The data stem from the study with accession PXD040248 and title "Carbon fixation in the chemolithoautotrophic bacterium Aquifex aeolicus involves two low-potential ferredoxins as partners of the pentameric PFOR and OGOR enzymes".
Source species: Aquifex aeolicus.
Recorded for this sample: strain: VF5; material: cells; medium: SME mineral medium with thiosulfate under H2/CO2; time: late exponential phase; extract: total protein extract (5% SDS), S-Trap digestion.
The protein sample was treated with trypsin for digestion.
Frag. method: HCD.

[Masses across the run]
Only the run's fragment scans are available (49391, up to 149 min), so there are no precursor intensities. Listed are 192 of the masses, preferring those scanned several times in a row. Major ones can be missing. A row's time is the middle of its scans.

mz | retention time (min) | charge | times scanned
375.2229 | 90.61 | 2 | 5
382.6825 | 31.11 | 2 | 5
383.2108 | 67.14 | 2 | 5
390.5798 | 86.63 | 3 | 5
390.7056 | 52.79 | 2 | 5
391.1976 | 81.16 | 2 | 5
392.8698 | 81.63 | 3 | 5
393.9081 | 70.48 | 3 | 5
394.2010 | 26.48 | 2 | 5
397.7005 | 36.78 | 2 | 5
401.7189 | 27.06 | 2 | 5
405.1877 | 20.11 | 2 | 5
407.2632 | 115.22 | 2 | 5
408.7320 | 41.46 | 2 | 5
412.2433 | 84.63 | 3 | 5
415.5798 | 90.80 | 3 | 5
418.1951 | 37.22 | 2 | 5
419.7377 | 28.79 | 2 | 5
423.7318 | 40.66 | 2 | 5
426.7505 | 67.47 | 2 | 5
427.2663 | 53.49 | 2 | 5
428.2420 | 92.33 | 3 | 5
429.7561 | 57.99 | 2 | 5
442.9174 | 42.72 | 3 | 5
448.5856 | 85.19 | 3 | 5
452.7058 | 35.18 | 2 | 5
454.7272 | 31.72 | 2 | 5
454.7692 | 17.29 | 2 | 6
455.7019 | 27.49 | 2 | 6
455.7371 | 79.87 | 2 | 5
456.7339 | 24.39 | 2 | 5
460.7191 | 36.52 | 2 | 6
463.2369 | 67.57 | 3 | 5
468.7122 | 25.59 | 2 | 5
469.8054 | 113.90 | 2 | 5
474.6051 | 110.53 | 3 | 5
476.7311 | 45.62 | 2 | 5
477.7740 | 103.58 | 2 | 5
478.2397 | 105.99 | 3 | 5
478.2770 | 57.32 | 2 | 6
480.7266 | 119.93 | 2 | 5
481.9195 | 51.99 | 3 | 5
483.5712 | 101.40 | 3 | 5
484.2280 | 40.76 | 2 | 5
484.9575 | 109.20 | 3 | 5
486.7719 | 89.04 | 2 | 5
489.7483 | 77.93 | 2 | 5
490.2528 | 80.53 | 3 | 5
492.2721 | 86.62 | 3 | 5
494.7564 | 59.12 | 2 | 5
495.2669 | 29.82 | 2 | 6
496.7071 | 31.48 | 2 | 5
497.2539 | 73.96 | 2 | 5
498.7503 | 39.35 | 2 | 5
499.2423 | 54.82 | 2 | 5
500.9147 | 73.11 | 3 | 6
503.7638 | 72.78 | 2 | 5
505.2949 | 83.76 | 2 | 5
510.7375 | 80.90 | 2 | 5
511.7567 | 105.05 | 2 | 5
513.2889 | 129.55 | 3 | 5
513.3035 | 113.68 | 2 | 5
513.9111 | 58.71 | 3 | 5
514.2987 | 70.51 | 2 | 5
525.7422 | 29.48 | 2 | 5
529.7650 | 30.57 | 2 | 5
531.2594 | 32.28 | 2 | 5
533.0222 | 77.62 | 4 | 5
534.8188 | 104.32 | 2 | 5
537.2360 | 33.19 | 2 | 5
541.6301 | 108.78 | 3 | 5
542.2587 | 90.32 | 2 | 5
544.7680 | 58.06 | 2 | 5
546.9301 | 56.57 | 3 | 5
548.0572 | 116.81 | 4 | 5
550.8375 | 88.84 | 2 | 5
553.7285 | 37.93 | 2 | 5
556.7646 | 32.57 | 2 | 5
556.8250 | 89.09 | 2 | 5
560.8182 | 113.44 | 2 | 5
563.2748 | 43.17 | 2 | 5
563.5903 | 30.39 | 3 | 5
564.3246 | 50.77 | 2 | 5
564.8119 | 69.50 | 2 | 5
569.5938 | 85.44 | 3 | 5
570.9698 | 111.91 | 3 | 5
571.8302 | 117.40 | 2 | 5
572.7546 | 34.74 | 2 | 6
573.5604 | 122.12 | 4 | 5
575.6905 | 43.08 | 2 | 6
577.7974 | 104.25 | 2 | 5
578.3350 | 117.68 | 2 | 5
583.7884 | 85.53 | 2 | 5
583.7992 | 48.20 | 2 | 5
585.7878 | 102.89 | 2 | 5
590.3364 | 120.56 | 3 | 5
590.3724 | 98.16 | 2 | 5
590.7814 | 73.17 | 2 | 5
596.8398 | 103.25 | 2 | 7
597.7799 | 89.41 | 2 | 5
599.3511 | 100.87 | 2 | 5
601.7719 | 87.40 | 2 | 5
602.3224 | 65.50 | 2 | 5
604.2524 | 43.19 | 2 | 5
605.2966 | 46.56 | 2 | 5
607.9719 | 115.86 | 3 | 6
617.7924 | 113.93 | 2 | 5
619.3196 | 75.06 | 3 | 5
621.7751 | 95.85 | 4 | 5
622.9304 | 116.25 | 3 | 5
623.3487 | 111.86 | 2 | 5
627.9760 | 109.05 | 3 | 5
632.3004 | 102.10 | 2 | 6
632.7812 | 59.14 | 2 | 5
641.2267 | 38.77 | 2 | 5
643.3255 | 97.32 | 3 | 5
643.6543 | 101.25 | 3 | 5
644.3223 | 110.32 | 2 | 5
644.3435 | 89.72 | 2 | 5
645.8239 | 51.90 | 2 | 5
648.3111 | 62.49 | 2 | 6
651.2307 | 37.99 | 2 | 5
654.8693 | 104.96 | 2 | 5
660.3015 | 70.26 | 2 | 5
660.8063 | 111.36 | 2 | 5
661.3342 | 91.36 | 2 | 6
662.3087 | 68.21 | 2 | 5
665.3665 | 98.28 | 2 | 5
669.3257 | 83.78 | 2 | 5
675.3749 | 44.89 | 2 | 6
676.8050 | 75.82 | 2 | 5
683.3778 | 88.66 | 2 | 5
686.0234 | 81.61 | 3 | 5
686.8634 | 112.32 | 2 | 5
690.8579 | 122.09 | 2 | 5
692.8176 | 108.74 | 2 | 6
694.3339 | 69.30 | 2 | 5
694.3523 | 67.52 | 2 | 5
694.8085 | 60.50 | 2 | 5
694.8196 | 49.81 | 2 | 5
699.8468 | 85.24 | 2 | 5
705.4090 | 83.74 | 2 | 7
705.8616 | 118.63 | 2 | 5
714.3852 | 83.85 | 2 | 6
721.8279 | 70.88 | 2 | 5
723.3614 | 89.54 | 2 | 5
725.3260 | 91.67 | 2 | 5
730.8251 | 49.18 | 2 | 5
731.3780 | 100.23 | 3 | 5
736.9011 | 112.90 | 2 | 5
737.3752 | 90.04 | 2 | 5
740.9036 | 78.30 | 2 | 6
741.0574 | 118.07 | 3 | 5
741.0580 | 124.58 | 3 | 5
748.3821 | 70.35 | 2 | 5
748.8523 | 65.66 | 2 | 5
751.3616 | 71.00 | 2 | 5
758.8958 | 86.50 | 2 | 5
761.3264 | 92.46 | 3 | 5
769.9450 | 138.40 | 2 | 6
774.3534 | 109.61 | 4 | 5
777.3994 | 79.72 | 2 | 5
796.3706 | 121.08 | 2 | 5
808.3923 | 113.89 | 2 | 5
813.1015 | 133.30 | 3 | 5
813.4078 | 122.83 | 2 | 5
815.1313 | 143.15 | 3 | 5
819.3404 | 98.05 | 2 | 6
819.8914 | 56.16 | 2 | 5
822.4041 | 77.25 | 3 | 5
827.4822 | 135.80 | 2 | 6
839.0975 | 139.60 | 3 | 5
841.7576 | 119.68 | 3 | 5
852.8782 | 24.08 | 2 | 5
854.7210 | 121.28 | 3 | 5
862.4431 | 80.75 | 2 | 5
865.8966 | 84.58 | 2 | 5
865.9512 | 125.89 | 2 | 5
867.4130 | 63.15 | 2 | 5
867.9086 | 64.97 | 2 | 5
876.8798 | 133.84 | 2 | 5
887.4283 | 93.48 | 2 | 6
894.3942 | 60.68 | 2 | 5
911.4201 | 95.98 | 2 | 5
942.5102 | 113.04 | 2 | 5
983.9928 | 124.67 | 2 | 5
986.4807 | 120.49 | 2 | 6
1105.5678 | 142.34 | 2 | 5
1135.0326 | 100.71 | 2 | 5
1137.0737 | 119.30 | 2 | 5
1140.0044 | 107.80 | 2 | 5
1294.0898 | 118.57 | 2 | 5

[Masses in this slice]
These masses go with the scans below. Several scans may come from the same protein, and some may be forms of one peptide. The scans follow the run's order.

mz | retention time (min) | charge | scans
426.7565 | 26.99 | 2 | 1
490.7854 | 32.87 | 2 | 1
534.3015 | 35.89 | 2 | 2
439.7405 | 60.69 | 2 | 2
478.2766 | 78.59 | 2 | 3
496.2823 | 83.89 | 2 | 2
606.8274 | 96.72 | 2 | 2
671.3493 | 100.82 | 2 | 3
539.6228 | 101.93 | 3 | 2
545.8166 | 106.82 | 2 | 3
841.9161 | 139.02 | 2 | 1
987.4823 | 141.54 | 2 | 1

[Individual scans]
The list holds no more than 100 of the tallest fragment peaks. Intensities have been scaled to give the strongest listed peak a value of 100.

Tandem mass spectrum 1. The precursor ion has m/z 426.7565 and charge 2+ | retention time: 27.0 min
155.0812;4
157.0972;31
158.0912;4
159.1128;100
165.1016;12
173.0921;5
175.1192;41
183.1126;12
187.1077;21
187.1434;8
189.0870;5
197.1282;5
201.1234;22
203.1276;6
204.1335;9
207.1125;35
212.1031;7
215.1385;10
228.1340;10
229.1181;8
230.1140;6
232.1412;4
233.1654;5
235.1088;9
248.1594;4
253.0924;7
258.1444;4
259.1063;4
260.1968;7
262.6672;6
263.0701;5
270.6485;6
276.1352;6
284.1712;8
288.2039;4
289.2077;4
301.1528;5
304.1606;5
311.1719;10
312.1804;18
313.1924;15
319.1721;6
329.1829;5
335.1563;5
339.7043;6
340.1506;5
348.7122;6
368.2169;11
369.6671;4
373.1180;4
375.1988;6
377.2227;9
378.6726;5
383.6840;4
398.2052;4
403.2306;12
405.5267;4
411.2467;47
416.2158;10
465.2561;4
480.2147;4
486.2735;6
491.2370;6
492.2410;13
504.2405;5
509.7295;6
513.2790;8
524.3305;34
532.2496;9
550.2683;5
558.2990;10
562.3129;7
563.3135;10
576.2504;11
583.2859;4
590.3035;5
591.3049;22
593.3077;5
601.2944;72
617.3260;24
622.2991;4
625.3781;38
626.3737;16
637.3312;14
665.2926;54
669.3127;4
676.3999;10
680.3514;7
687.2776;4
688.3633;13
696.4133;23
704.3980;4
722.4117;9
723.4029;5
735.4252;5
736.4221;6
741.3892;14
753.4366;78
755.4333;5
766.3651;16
Best match: VGATIVHR
How sure: very strong
Protein: Myo-inositol-1-phosphate synthase GAPDH-like domain-containing protein (aq_1763, O67641)
What each peak is: b2 at 157.0972; y1-NH3 at 158.0912; y1 at 175.1192; internal GAT-H2O at 212.1031; b3 at 228.1340; internal GAT at 230.1140; y4 2+ at 262.6672; b4-H2O at 311.1719; y2 at 312.1804; y5 2+ at 313.1924; b4 at 329.1829; b7 2+ at 339.7043; y6 2+ at 348.7122; y7-H2O 2+ at 368.2169; y7 2+ at 377.2227; y3 at 411.2467; y4 at 524.3305; y5 at 625.3781; y6 at 696.4133; y7-H2O at 735.4252; y7 at 753.4366

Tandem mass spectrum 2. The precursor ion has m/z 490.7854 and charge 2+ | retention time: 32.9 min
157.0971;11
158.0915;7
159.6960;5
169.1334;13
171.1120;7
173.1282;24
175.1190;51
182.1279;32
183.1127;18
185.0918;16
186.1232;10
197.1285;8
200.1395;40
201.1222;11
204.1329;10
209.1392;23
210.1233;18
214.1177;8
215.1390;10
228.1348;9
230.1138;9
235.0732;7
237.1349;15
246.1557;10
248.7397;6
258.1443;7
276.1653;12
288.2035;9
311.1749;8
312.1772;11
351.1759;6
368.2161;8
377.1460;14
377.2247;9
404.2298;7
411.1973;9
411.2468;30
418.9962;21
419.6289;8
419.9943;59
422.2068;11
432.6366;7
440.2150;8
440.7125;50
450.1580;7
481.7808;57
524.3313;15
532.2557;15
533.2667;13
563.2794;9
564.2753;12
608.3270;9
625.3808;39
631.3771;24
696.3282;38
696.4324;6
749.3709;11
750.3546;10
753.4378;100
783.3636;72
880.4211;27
Against scan 1, this peptide measures about 128.06 Da heavier. Shared peaks include that scan's y1, y2, y3, y4, y5, y7 and y7 2+.
Best match: QVGATIVHR
How sure: very strong
Protein: Myo-inositol-1-phosphate synthase GAPDH-like domain-containing protein (aq_1763, O67641)
What each peak is: y1-NH3 at 158.0915; y1 at 175.1190; a2 at 200.1395; b2-H2O at 210.1233; b2 at 228.1348; internal GAT at 230.1138; y2 at 312.1772; y7-H2O 2+ at 368.2161; y7 2+ at 377.2247; y3 at 411.2468; b5-NH3 at 440.2150; parent-H2O 2+ at 481.7808; y4 at 524.3313; y5 at 625.3808; y7 at 753.4378

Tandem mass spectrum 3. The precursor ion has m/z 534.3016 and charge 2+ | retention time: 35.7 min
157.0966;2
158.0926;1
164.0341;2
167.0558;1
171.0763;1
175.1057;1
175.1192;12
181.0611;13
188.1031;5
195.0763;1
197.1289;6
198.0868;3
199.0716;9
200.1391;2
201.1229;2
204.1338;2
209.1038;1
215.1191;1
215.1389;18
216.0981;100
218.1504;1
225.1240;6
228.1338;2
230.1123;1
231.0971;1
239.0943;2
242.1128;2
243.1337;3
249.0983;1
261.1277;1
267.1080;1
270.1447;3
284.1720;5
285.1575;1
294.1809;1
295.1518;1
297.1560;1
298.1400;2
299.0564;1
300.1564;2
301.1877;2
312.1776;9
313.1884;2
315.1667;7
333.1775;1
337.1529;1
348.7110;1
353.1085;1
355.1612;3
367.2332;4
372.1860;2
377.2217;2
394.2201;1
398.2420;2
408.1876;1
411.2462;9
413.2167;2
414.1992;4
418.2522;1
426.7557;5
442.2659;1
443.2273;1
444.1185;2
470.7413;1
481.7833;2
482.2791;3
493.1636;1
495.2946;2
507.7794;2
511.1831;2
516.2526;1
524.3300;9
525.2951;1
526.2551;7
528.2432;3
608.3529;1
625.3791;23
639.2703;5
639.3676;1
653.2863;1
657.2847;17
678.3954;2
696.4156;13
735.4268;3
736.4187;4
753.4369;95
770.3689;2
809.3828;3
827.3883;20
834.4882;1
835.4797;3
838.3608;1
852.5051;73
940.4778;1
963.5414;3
Relative to scan 2, the neutral mass is about 87.03 Da heavier. Recurring here: scan 2's y1, y2, y3, y4, y5, y7 and y7 2+. Shifted by that mass: that scan's b2 to 315.1667 (b3 here).
Best match: SQVGATIVHR
How sure: very strong
Protein: Myo-inositol-1-phosphate synthase GAPDH-like domain-containing protein (aq_1763, O67641)
What each peak is: internal VG at 157.0966; y1-NH3 at 158.0926; y1 at 175.1192; a2 at 188.1031; internal TI-H2O at 197.1289; b2-H2O at 198.0868; b2-NH3 at 199.0716; internal QV-CO at 200.1391; internal TI at 215.1389; b2 at 216.0981; internal QV at 228.1338; internal GAT at 230.1123; internal QVG at 285.1575; y2-NH3 at 295.1518; b3-H2O at 297.1560; b3-NH3 at 298.1400; y2 at 312.1776; b3 at 315.1667; y6 2+ at 348.7110; b4-NH3 at 355.1612; b4 at 372.1860; y7 2+ at 377.2217; y3-NH3 at 394.2201; y3 at 411.2462; y8 2+ at 426.7557; b5 at 443.2273; y9-H2O 2+ at 481.7833; y4 at 524.3300; parent-H2O 2+ at 525.2951; y5-NH3 at 608.3529; y5 at 625.3791; y6 at 696.4156; y7-H2O at 735.4268; y7 at 753.4369; y8-H2O at 834.4882; y8-NH3 at 835.4797; y8 at 852.5051; y9-NH3 at 963.5414
Likely also present: ELGIEDEHK/2 at m/z 535.26, with b2 at 243.1337; y2 at 284.1720; b3 at 300.1564; y3 at 413.2167; y4 at 528.2432; y5 at 657.2847; y6 at 770.3689; y7 at 827.3883; y8 at 940.4778

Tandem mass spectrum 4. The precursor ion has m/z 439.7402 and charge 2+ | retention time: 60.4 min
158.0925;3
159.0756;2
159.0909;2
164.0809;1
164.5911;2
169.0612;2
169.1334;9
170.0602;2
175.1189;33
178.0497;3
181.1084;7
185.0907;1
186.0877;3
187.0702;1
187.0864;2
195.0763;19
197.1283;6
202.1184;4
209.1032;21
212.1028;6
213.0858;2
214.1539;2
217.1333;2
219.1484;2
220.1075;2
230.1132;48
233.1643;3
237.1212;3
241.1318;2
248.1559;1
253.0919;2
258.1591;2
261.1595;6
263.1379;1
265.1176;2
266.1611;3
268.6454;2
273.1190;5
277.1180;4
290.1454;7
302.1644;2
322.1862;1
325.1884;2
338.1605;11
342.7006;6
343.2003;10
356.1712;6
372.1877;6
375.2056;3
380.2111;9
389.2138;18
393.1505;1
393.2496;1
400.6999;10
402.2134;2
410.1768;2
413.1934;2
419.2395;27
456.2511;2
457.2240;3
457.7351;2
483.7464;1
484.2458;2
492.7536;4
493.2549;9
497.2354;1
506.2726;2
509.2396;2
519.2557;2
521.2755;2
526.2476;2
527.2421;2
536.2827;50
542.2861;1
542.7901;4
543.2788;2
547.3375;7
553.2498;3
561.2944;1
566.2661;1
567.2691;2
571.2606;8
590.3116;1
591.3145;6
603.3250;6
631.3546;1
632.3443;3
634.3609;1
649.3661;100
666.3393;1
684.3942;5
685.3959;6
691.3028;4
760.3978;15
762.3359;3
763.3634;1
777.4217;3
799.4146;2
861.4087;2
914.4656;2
Best match: TQLFVDR
How sure: very strong
Protein: Myo-inositol-1-phosphate synthase GAPDH-like domain-containing protein (aq_1763, O67641)
What each peak is: y1-NH3 at 158.0925; y1 at 175.1189; a2 at 202.1184; b2-H2O at 212.1028; b2-NH3 at 213.0858; b2 at 230.1132; internal LF-CO at 233.1643; internal LF at 261.1595; y4 2+ at 268.6454; y2-NH3 at 273.1190; y2 at 290.1454; y5 2+ at 325.1884; b3 at 343.2003; y3-NH3 at 372.1877; y6-H2O 2+ at 380.2111; y3 at 389.2138; y4-NH3 at 519.2557; y4 at 536.2827; y5-H2O at 631.3546; y5-NH3 at 632.3443; y5 at 649.3661; y6-NH3 at 760.3978; y6 at 777.4217

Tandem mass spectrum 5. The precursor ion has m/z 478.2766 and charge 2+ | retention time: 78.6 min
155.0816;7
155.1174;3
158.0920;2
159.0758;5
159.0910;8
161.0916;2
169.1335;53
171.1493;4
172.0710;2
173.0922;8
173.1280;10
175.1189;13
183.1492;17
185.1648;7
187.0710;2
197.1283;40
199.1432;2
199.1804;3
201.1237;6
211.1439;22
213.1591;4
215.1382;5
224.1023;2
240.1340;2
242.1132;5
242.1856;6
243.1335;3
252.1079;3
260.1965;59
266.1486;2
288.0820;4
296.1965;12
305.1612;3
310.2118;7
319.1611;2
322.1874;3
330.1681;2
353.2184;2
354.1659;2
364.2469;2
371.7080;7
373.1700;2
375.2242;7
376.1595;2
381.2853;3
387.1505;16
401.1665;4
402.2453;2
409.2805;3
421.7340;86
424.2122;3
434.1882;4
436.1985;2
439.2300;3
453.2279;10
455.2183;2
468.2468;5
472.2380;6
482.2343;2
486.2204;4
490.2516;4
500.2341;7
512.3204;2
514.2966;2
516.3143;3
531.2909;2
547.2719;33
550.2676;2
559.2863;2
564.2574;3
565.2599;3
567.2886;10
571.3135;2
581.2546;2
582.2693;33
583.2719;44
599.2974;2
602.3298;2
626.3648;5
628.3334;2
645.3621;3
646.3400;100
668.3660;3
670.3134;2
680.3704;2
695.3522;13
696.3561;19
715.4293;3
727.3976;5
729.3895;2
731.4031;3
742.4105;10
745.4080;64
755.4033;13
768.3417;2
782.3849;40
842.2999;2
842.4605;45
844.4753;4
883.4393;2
Best match: IPVVGDDIK
How sure: very strong
Protein: Myo-inositol-1-phosphate synthase GAPDH-like domain-containing protein (aq_1763, O67641)
What each peak is: internal PV-CO at 169.1335; internal VV-CO at 171.1493; a2 at 183.1492; internal PV at 197.1283; internal VV at 199.1432; b2 at 211.1439; y2-H2O at 242.1856; y2 at 260.1965; internal GDD at 288.0820; internal PVV at 296.1965; b3 at 310.2118; internal PVVG at 353.2184; y3 at 375.2242; a4 at 381.2853; internal VGDD at 387.1505; internal GDDI at 401.1665; b4 at 409.2805; y8 2+ at 421.7340; internal PVVGD at 468.2468; y4-H2O at 472.2380; y4 at 490.2516; y5 at 547.2719; internal PVVGDD at 583.2719; y6-H2O at 628.3334; y6 at 646.3400; b7 at 696.3561; y7-H2O at 727.3976; y7 at 745.4080; y8 at 842.4605

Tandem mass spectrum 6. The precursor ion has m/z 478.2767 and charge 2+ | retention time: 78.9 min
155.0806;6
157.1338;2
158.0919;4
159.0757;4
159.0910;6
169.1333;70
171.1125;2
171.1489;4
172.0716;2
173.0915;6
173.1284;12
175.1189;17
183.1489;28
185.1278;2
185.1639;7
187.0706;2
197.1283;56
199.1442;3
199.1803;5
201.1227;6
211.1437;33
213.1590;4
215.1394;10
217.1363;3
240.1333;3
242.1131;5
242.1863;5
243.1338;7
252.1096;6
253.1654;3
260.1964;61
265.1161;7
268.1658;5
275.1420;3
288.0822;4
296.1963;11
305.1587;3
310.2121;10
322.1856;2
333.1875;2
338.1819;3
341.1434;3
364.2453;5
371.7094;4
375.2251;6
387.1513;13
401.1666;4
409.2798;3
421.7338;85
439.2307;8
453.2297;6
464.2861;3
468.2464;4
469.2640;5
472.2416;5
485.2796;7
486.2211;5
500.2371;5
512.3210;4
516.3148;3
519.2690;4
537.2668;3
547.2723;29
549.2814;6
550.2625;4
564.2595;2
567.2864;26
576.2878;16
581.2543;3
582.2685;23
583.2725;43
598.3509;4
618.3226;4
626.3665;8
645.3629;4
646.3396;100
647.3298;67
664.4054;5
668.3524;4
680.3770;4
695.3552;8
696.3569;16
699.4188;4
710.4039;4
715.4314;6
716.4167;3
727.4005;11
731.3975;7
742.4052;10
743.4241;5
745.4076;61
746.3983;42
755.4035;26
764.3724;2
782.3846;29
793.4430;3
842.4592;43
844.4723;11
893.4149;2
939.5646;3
Same precursor as scan 5 and at about the same time. Recurring here: scan 5's b7, y2, y3, y5, y6, y7, y8 and y8 2+.
Best match: IPVVGDDIK
How sure: very strong
Protein: Myo-inositol-1-phosphate synthase GAPDH-like domain-containing protein (aq_1763, O67641)
What each peak is: a2 at 183.1489; b2 at 211.1437; y2-H2O at 242.1863; y2 at 260.1964; internal GDD at 288.0822; internal PVV at 296.1963; b3 at 310.2121; y3 at 375.2251; internal VGDD at 387.1513; internal GDDI at 401.1666; b4 at 409.2798; y8 2+ at 421.7338; internal PVVGD at 468.2464; y4-H2O at 472.2416; y5 at 547.2723; internal PVVGDD at 583.2725; y6 at 646.3396; b7 at 696.3569; y7-H2O at 727.4005; y7 at 745.4076; y8 at 842.4592

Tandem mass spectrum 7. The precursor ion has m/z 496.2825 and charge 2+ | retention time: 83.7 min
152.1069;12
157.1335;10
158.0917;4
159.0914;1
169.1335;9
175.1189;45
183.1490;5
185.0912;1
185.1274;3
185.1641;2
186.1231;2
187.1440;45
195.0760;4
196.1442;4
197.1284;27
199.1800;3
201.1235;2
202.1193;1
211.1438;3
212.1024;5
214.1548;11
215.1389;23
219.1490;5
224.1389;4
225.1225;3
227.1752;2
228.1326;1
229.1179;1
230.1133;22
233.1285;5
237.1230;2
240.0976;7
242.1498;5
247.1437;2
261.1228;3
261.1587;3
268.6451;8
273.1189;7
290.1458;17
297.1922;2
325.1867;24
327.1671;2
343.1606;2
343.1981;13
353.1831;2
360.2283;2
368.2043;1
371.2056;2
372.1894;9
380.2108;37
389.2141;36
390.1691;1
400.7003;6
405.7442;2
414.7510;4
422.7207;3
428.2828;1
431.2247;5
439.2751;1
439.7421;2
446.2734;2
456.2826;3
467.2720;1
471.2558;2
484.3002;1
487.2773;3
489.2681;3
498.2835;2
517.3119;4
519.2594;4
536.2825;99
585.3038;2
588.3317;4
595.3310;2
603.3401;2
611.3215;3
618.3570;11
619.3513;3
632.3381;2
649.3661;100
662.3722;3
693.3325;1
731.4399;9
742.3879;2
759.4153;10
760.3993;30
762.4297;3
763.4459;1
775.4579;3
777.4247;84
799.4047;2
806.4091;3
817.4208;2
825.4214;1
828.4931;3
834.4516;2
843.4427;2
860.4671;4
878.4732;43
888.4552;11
Against scan 4, the neutral mass is about 113.08 Da heavier. Shared peaks include scan 4's y1, y2, y3, y4, y4 2+, y5, y5 2+ and y6. Moved by the same mass: scan 4's b2 to 343.1981 (b3 here), b3 to 456.2826 (b4 here).
Best match: LTQLFVDR
How sure: very strong
Protein: Myo-inositol-1-phosphate synthase GAPDH-like domain-containing protein (aq_1763, O67641)
What each peak is: y1-NH3 at 158.0917; y1 at 175.1189; a2 at 187.1440; b2-H2O at 197.1284; internal TQ-CO at 202.1193; internal TQ-H2O at 212.1024; internal QL-CO at 214.1548; b2 at 215.1389; internal FV-CO at 219.1490; internal TQ at 230.1133; internal QL at 242.1498; internal FV at 247.1437; internal LF at 261.1587; y4 2+ at 268.6451; y2-NH3 at 273.1189; y2 at 290.1458; y5 2+ at 325.1867; b3 at 343.1981; internal LFV at 360.2283; y3-H2O at 371.2056; y3-NH3 at 372.1894; y6-H2O 2+ at 380.2108; y3 at 389.2141; y7-NH3 2+ at 431.2247; y7 2+ at 439.7421; b4 at 456.2826; parent-H2O 2+ at 487.2773; y4-NH3 at 519.2594; y4 at 536.2825; y5-NH3 at 632.3381; y5 at 649.3661; y6-H2O at 759.4153; y6-NH3 at 760.3993; y6 at 777.4247; y7-H2O at 860.4671; y7 at 878.4732

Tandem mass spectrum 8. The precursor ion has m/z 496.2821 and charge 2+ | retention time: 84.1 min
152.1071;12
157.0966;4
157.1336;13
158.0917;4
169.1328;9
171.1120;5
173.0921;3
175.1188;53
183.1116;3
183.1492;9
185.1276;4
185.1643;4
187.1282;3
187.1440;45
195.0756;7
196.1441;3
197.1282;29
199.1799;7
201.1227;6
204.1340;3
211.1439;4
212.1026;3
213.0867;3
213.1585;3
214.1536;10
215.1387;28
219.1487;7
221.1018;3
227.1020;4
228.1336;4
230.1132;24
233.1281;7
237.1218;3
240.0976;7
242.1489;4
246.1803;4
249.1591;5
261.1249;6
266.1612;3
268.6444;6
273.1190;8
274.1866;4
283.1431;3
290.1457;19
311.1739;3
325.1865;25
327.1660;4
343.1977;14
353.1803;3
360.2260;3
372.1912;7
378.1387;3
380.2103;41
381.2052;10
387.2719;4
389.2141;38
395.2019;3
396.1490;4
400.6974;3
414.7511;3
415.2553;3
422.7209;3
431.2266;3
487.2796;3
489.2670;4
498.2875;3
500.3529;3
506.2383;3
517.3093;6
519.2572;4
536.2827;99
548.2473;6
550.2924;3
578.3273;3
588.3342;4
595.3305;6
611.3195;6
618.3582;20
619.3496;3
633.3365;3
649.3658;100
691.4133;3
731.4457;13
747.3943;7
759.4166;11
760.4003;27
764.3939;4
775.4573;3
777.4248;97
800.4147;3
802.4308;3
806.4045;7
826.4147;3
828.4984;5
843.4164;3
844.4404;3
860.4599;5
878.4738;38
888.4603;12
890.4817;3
Same precursor as scan 7 and at about the same time. Recurring here: that scan's y2, y3, y4, y4 2+, y5, y5 2+, y6 and y7.
Best match: LTQLFVDR
How sure: very strong
Protein: Myo-inositol-1-phosphate synthase GAPDH-like domain-containing protein (aq_1763, O67641)
What each peak is: y1-NH3 at 158.0917; y1 at 175.1188; a2 at 187.1440; b2-H2O at 197.1282; internal TQ-H2O at 212.1026; internal QL-CO at 214.1536; b2 at 215.1387; internal TQ at 230.1132; internal QL at 242.1489; y4 2+ at 268.6444; y2-NH3 at 273.1190; y2 at 290.1457; y5 2+ at 325.1865; b3 at 343.1977; internal LFV at 360.2260; y3-NH3 at 372.1912; y6-H2O 2+ at 380.2103; y3 at 389.2141; y7-NH3 2+ at 431.2266; parent-H2O 2+ at 487.2796; y4-NH3 at 519.2572; y4 at 536.2827; y5 at 649.3658; y6-H2O at 759.4166; y6-NH3 at 760.4003; y6 at 777.4248; b7-NH3 at 800.4147; y7-H2O at 860.4599; y7 at 878.4738

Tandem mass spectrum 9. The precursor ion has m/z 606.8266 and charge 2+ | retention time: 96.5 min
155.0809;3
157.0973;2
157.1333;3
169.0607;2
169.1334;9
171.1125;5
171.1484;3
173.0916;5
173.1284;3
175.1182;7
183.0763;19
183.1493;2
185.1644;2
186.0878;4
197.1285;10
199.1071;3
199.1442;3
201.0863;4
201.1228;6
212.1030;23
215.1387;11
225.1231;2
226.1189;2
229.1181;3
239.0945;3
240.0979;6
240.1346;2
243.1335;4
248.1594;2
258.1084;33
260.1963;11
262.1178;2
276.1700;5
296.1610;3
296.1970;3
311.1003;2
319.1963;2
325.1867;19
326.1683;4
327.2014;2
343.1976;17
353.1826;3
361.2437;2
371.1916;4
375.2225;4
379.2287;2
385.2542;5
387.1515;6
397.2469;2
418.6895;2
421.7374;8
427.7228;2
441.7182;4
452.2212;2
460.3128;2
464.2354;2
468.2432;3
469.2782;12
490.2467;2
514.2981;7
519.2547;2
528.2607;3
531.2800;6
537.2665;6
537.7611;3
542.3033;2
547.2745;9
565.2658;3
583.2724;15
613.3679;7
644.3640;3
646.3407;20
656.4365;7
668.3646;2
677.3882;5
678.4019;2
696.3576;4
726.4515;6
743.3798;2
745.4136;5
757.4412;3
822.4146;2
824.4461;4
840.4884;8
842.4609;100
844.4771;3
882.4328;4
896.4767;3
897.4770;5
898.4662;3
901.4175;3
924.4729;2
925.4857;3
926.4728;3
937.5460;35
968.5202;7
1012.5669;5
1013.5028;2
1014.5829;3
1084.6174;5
Compared with scan 6, the neutral mass is about 257.10 Da heavier. Recurring here: that scan's y2, y3, y5, y6, y7, y8 and y8 2+. Shifted by that mass: scan 6's b2 to 468.2432 (b5 here).
Best match: EAGIPVVGDDIK
How sure: very strong
Protein: Myo-inositol-1-phosphate synthase GAPDH-like domain-containing protein (aq_1763, O67641)
What each peak is: internal VG at 157.0973; internal PV-CO at 169.1334; internal GI at 171.1125; internal VV-CO at 171.1484; a2 at 173.0916; b2-H2O at 183.0763; internal PV at 197.1285; internal VV at 199.1442; b2 at 201.0863; internal DI-CO at 201.1228; internal DI at 229.1181; b3-H2O at 240.0979; b3 at 258.1084; y2 at 260.1963; internal PVV at 296.1970; a4 at 343.1976; b4-H2O at 353.1826; b4 at 371.1916; y3 at 375.2225; internal VGDD at 387.1515; y8 2+ at 421.7374; b5 at 468.2432; y4 at 490.2467; y11 2+ at 542.3033; y5 at 547.2745; internal PVVGDD at 583.2724; y6 at 646.3407; y7 at 745.4136; y8-H2O at 824.4461; y8 at 842.4609; y10 at 1012.5669

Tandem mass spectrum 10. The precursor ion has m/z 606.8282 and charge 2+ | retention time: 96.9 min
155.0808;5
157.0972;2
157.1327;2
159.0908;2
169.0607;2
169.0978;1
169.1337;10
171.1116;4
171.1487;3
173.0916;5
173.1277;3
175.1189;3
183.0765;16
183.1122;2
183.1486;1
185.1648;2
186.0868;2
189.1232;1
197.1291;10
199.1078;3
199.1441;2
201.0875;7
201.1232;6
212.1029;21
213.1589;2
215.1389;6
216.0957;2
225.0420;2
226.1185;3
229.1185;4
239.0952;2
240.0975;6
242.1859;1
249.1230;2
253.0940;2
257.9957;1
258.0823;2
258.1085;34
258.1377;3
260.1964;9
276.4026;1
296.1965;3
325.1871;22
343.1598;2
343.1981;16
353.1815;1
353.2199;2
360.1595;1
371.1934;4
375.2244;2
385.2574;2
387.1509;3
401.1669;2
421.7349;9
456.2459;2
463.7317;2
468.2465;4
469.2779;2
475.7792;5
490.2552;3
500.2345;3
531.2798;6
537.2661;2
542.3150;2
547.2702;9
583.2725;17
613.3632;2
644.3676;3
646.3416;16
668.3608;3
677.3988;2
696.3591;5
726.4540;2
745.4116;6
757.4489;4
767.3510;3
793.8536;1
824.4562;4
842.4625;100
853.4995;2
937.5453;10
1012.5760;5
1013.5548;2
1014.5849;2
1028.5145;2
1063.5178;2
The same precursor as scan 9 and at about the same time. Recurring here: scan 9's y3, y4, y5, y6, y7, y8, y8 2+ and y10.
Best match: EAGIPVVGDDIK
How sure: very strong
Protein: Myo-inositol-1-phosphate synthase GAPDH-like domain-containing protein (aq_1763, O67641)
What each peak is: internal VG at 157.0972; internal PV-CO at 169.1337; internal GI at 171.1116; internal VV-CO at 171.1487; a2 at 173.0916; b2-H2O at 183.0765; internal PV at 197.1291; internal VV at 199.1441; b2 at 201.0875; internal DI-CO at 201.1232; internal DI at 229.1185; b3-H2O at 240.0975; y2-H2O at 242.1859; b3 at 258.1085; y2 at 260.1964; internal PVV at 296.1965; a4 at 343.1981; b4-H2O at 353.1815; internal PVVG at 353.2199; b4 at 371.1934; y3 at 375.2244; internal VGDD at 387.1509; internal GDDI at 401.1669; y8 2+ at 421.7349; b5 at 468.2465; y4 at 490.2552; y5 at 547.2702; internal PVVGDD at 583.2725; y6 at 646.3416; y7 at 745.4116; y8-H2O at 824.4562; y8 at 842.4625; y9-H2O at 937.5453; y10 at 1012.5760

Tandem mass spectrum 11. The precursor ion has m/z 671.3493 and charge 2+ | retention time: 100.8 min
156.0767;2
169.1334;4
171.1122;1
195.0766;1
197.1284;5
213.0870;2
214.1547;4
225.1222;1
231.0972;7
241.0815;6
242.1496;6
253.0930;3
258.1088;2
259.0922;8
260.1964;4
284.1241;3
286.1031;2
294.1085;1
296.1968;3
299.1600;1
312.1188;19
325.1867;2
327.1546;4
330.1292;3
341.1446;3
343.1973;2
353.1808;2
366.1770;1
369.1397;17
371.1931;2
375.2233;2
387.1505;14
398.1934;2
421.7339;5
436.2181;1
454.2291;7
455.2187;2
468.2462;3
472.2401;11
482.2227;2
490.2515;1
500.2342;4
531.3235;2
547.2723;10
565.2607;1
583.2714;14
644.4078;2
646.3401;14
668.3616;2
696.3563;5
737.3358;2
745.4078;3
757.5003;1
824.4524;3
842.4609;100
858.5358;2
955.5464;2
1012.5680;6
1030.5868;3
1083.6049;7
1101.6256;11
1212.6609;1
Relative to scan 10, this peptide measures about 129.04 Da heavier. Shared peaks include scan 10's y3, y4, y5, y6, y7, y8, y8 2+ and y10. Moved by the same mass: scan 10's b2 to 330.1292 (b3 here), b3 to 387.1505 (b4 here), b4 to 500.2342 (b5 here).
Best match: EEAGIPVVGDDIK
How sure: very strong
Protein: Myo-inositol-1-phosphate synthase GAPDH-like domain-containing protein (aq_1763, O67641)
What each peak is: internal PV-CO at 169.1334; internal GI at 171.1122; internal PV at 197.1284; a2 at 231.0972; b2-H2O at 241.0815; internal AGI at 242.1496; internal EAG at 258.1088; b2 at 259.0922; y2 at 260.1964; internal PVV at 296.1968; b3-H2O at 312.1188; b3 at 330.1292; b4-H2O at 369.1397; internal EAGI at 371.1931; y3 at 375.2233; b4 at 387.1505; y8 2+ at 421.7339; internal PVVGD at 468.2462; y4-H2O at 472.2401; b5-H2O at 482.2227; y4 at 490.2515; b5 at 500.2342; y5 at 547.2723; internal PVVGDD at 583.2714; y6 at 646.3401; a7 at 668.3616; b7 at 696.3563; y7 at 745.4078; y8-H2O at 824.4524; y8 at 842.4609; y9 at 955.5464; y10 at 1012.5680; y11 at 1083.6049

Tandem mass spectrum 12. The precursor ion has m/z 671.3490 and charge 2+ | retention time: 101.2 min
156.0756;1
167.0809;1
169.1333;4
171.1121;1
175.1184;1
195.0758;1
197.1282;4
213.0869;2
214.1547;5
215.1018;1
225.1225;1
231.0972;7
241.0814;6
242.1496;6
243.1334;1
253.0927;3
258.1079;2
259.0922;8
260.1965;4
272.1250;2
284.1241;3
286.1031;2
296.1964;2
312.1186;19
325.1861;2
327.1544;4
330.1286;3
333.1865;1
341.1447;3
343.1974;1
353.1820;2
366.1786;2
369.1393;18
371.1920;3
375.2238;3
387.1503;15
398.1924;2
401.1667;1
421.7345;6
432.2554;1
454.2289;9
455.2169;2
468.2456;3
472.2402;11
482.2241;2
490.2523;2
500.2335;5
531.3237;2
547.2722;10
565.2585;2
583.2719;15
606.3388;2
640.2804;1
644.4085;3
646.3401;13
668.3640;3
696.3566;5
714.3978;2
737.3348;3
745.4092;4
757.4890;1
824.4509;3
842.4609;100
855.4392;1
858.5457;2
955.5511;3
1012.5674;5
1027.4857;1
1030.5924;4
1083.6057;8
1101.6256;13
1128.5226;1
Same precursor as scan 11 and at about the same time. The peaks in common include scan 11's y5, y6, y7, y8, y8 2+, y9, y10 and y11.
Best match: EEAGIPVVGDDIK
How sure: very strong
Protein: Myo-inositol-1-phosphate synthase GAPDH-like domain-containing protein (aq_1763, O67641)
What each peak is: internal PV-CO at 169.1333; internal GI at 171.1121; internal PV at 197.1282; a2 at 231.0972; b2-H2O at 241.0814; internal AGI at 242.1496; internal EAG at 258.1079; b2 at 259.0922; y2 at 260.1965; internal VGD at 272.1250; internal PVV at 296.1964; b3-H2O at 312.1186; b3 at 330.1286; b4-H2O at 369.1393; internal EAGI at 371.1920; y3 at 375.2238; b4 at 387.1503; internal GDDI at 401.1667; y8 2+ at 421.7345; internal PVVGD at 468.2456; y4-H2O at 472.2402; b5-H2O at 482.2241; y4 at 490.2523; b5 at 500.2335; y5 at 547.2722; internal PVVGDD at 583.2719; y6 at 646.3401; a7 at 668.3640; b7 at 696.3566; y7 at 745.4092; y8-H2O at 824.4509; y8 at 842.4609; y9 at 955.5511; y10 at 1012.5674; y11 at 1083.6057

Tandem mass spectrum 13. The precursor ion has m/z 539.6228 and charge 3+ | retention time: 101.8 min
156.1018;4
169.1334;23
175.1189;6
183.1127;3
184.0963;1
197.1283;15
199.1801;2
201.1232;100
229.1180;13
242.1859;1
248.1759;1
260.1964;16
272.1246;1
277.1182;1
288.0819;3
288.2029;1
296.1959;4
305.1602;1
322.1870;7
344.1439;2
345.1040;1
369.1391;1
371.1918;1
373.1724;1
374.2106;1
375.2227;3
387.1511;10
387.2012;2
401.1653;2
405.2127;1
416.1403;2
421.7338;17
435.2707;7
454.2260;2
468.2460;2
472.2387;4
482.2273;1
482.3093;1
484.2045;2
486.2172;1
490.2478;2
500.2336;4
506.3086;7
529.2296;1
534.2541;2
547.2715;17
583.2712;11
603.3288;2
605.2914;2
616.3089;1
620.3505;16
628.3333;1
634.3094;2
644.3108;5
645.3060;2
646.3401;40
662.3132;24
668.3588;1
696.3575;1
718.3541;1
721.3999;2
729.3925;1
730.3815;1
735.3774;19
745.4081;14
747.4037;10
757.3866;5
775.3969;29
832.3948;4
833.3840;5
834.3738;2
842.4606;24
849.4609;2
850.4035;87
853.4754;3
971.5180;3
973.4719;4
Relative to scan 11, the neutral mass is about 275.16 Da heavier. The peaks in common include that scan's y2, y3, y4, y5, y6, y7, y8 and y8 2+. Shifted by that mass: scan 11's b2 to 534.2541 (b4 here), b3 to 605.2914 (b5 here), b4 to 662.3132 (b6 here), b5 to 775.3969 (b7 here), b7 to 971.5180 (b9 here).
Best match: KFEEAGIPVVGDDIK
How sure: very strong
Protein: Myo-inositol-1-phosphate synthase GAPDH-like domain-containing protein (aq_1763, O67641)
What each peak is: y2-H2O at 242.1859; a2 at 248.1759; y2 at 260.1964; internal VGD at 272.1246; internal GDD at 288.0819; internal PVV at 296.1959; internal DDI at 344.1439; internal EAGI at 371.1918; y3 at 375.2227; internal EEAG at 387.1511; b3-H2O at 387.2012; internal GDDI at 401.1653; b3 at 405.2127; y8 2+ at 421.7338; internal PVVGD at 468.2460; y4-H2O at 472.2387; y4 at 490.2478; b4 at 534.2541; y5 at 547.2715; internal PVVGDD at 583.2712; b5 at 605.2914; y6-H2O at 628.3333; y6 at 646.3401; b6 at 662.3132; y7 at 745.4081; a7 at 747.4037; b7-H2O at 757.3866; b7 at 775.3969; y8 at 842.4606; b9 at 971.5180

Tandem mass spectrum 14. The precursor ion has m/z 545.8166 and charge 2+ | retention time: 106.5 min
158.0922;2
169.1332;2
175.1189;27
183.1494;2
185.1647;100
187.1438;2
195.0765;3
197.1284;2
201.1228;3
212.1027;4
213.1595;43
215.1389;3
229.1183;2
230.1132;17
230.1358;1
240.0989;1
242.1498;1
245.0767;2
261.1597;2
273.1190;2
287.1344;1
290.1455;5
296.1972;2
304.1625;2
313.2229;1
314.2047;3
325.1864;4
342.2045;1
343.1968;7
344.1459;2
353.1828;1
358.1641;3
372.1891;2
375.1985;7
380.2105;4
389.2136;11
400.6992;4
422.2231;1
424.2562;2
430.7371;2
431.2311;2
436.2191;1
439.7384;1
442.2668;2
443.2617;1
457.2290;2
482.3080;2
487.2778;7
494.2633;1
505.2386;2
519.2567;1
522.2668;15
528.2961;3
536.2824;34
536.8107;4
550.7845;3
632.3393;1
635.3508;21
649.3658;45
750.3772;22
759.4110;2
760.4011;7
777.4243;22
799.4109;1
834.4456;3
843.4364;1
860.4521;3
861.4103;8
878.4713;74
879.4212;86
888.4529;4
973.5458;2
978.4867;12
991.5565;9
Relative to scan 7, this peptide measures about 99.07 Da heavier. The peaks in common include scan 7's y2, y3, y4, y5, y5 2+, y6, y7 and y7 2+. Moved by the same mass: that scan's b2 to 314.2047 (b3 here), b3 to 442.2668 (b4 here).
Best match: VLTQLFVDR
How sure: very strong
Protein: Myo-inositol-1-phosphate synthase GAPDH-like domain-containing protein (aq_1763, O67641)
What each peak is: y1-NH3 at 158.0922; y1 at 175.1189; a2 at 185.1647; internal LT-CO at 187.1438; internal LT-H2O at 197.1284; internal TQ-H2O at 212.1027; b2 at 213.1595; internal LT at 215.1389; internal TQ at 230.1132; internal QL at 242.1498; internal LF at 261.1597; y2-NH3 at 273.1190; y2 at 290.1455; b3-H2O at 296.1972; b3 at 314.2047; y5 2+ at 325.1864; internal LTQ at 343.1968; y3-NH3 at 372.1891; y6-H2O 2+ at 380.2105; y3 at 389.2136; b4-H2O at 424.2562; y7-H2O 2+ at 430.7371; y7-NH3 2+ at 431.2311; y7 2+ at 439.7384; b4 at 442.2668; y8-H2O 2+ at 487.2778; y4-NH3 at 519.2567; y4 at 536.2824; parent-H2O 2+ at 536.8107; y5-NH3 at 632.3393; y5 at 649.3658; y6-H2O at 759.4110; y6-NH3 at 760.4011; y6 at 777.4243; y7 at 878.4713; y8-H2O at 973.5458; y8 at 991.5565
Likely also present: LVEDLFAER/2 at m/z 546.29, with y2 at 304.1625; b3 at 342.2045; y3 at 375.1985; b4 at 457.2290; y4 at 522.2668; y5 at 635.3508; y6 at 750.3772; y7 at 879.4212; y8 at 978.4867

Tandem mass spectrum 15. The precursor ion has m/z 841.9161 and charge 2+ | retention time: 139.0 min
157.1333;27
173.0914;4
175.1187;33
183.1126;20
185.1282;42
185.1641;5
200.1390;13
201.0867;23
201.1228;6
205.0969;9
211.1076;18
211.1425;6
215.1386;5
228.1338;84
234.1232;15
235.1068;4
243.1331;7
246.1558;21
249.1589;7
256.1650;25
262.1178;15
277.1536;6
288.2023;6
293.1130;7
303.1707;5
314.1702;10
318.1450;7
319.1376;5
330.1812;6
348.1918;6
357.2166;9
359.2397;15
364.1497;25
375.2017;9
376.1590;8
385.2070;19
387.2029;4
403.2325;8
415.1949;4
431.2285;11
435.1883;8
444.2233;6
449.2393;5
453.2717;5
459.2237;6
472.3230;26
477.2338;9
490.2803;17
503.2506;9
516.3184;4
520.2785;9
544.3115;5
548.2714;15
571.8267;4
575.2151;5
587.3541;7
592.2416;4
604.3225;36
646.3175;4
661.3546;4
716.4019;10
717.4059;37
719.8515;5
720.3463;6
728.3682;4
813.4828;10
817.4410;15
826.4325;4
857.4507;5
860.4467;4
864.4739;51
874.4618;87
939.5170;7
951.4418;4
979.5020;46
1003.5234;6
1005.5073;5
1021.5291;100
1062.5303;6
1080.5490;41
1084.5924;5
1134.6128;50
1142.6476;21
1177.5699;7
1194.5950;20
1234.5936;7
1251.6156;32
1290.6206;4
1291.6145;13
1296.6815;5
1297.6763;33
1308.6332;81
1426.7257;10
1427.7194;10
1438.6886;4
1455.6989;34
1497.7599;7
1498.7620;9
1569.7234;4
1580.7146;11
Best match: LNFGGNTDFLNMLAR
How sure: very strong
Protein: Myo-inositol-1-phosphate synthase GAPDH-like domain-containing protein (aq_1763, O67641)
What each peak is: internal LA-CO at 157.1333; y1 at 175.1187; internal LA at 185.1282; a2 at 200.1390; internal FG at 205.0969; b2-NH3 at 211.1076; b2 at 228.1338; internal NF-CO at 234.1232; y2 at 246.1558; internal NF at 262.1178; internal NFG at 319.1376; y3 at 359.2397; internal TDF at 364.1497; b3 at 375.2017; internal NFGG at 376.1590; b4-NH3 at 415.1949; internal TDFL at 477.2338; y4 at 490.2803; y5 at 604.3225; y6 at 717.4059; y7 at 864.4739; y8 at 979.5020; y9-H2O at 1062.5303; y9 at 1080.5490; y10-NH3 at 1177.5699; y10 at 1194.5950; y11-NH3 at 1234.5936; y11 at 1251.6156; y12-H2O at 1290.6206; y12-NH3 at 1291.6145; y12 at 1308.6332; y13-NH3 at 1438.6886; y13 at 1455.6989

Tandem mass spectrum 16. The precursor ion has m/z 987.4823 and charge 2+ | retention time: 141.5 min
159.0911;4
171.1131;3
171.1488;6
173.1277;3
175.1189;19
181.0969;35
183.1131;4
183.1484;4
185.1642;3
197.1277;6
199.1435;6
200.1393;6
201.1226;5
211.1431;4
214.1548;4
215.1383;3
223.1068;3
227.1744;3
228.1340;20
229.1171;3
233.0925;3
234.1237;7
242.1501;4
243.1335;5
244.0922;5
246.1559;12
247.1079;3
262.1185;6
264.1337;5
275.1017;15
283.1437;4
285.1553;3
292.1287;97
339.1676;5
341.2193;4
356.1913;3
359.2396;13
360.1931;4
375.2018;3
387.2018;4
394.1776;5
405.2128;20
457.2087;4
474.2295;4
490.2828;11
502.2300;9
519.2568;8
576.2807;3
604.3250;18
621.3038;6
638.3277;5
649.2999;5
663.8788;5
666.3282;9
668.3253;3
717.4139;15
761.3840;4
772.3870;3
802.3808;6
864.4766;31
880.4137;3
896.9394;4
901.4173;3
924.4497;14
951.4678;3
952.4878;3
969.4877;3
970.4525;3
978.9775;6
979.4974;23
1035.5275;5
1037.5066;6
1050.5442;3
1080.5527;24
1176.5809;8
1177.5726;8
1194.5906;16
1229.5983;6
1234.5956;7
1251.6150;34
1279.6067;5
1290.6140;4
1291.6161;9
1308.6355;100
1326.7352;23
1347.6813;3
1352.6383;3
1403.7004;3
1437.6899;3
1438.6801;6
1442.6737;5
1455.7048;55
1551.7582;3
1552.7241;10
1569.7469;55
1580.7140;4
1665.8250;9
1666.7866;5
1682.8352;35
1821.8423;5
Compared with scan 15, this peptide measures about 291.13 Da heavier. The peaks in common include scan 15's y6, y7, y8, y9, y10, y11, y12 and y13. Shifted by that mass: that scan's b2 to 519.2568 (b4 here), b3 to 666.3282 (b5 here).
Best match: YQLNFGGNTDFLNMLAR
How sure: very strong
Protein: Myo-inositol-1-phosphate synthase GAPDH-like domain-containing protein (aq_1763, O67641)
What each peak is: y1 at 175.1189; internal LN-CO at 200.1393; internal QL-CO at 214.1548; internal LN at 228.1340; internal NF-CO at 234.1237; internal QL at 242.1501; y2 at 246.1559; internal NF at 262.1185; a2 at 264.1337; b2-NH3 at 275.1017; b2 at 292.1287; internal QLN at 356.1913; y3 at 359.2396; internal LNF at 375.2018; b3-H2O at 387.2018; b3 at 405.2128; y4 at 490.2828; b4-NH3 at 502.2300; b4 at 519.2568; y5 at 604.3250; a5 at 638.3277; b5-NH3 at 649.2999; b5 at 666.3282; y6 at 717.4139; y7 at 864.4766; y16-H2O 2+ at 896.9394; y8 at 979.4974; y9 at 1080.5527; y10-H2O at 1176.5809; y10-NH3 at 1177.5726; y10 at 1194.5906; y11-NH3 at 1234.5956; y11 at 1251.6150; y12-H2O at 1290.6140; y12-NH3 at 1291.6161; y12 at 1308.6355; b12-H2O at 1352.6383; y13-H2O at 1437.6899; y13-NH3 at 1438.6801; y13 at 1455.7048; y14-NH3 at 1552.7241; y14 at 1569.7469; y15 at 1682.8352

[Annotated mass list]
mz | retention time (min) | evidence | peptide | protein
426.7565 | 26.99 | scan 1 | VGATIVHR | Myo-inositol-1-phosphate synthase GAPDH-like domain-containing protein (O67641)
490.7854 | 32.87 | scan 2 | QVGATIVHR | Myo-inositol-1-phosphate synthase GAPDH-like domain-containing protein (O67641)
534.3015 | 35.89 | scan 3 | SQVGATIVHR | Myo-inositol-1-phosphate synthase GAPDH-like domain-containing protein (O67641)
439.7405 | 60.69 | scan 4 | TQLFVDR | Myo-inositol-1-phosphate synthase GAPDH-like domain-containing protein (O67641)
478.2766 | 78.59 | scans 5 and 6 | IPVVGDDIK | Myo-inositol-1-phosphate synthase GAPDH-like domain-containing protein (O67641)
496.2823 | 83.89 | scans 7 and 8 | LTQLFVDR | Myo-inositol-1-phosphate synthase GAPDH-like domain-containing protein (O67641)
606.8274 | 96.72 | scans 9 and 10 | EAGIPVVGDDIK | Myo-inositol-1-phosphate synthase GAPDH-like domain-containing protein (O67641)
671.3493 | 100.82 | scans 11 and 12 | EEAGIPVVGDDIK | Myo-inositol-1-phosphate synthase GAPDH-like domain-containing protein (O67641)
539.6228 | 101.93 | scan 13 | KFEEAGIPVVGDDIK | Myo-inositol-1-phosphate synthase GAPDH-like domain-containing protein (O67641)
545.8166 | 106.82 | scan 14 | VLTQLFVDR | Myo-inositol-1-phosphate synthase GAPDH-like domain-containing protein (O67641)
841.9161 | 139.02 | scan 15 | LNFGGNTDFLNMLAR | Myo-inositol-1-phosphate synthase GAPDH-like domain-containing protein (O67641)
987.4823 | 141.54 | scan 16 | YQLNFGGNTDFLNMLAR | Myo-inositol-1-phosphate synthase GAPDH-like domain-containing protein (O67641)

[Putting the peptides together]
- Scans 1, 2, 3, 4, 5, 6, 7, 8, 9, 10, 11, 12, 13, 14, 15 and 16: 12 peptides of Myo-inositol-1-phosphate synthase GAPDH-like domain-containing protein (aq_1763, O67641). These scans cover residues 178-211 and 219-235 of its 364 residues.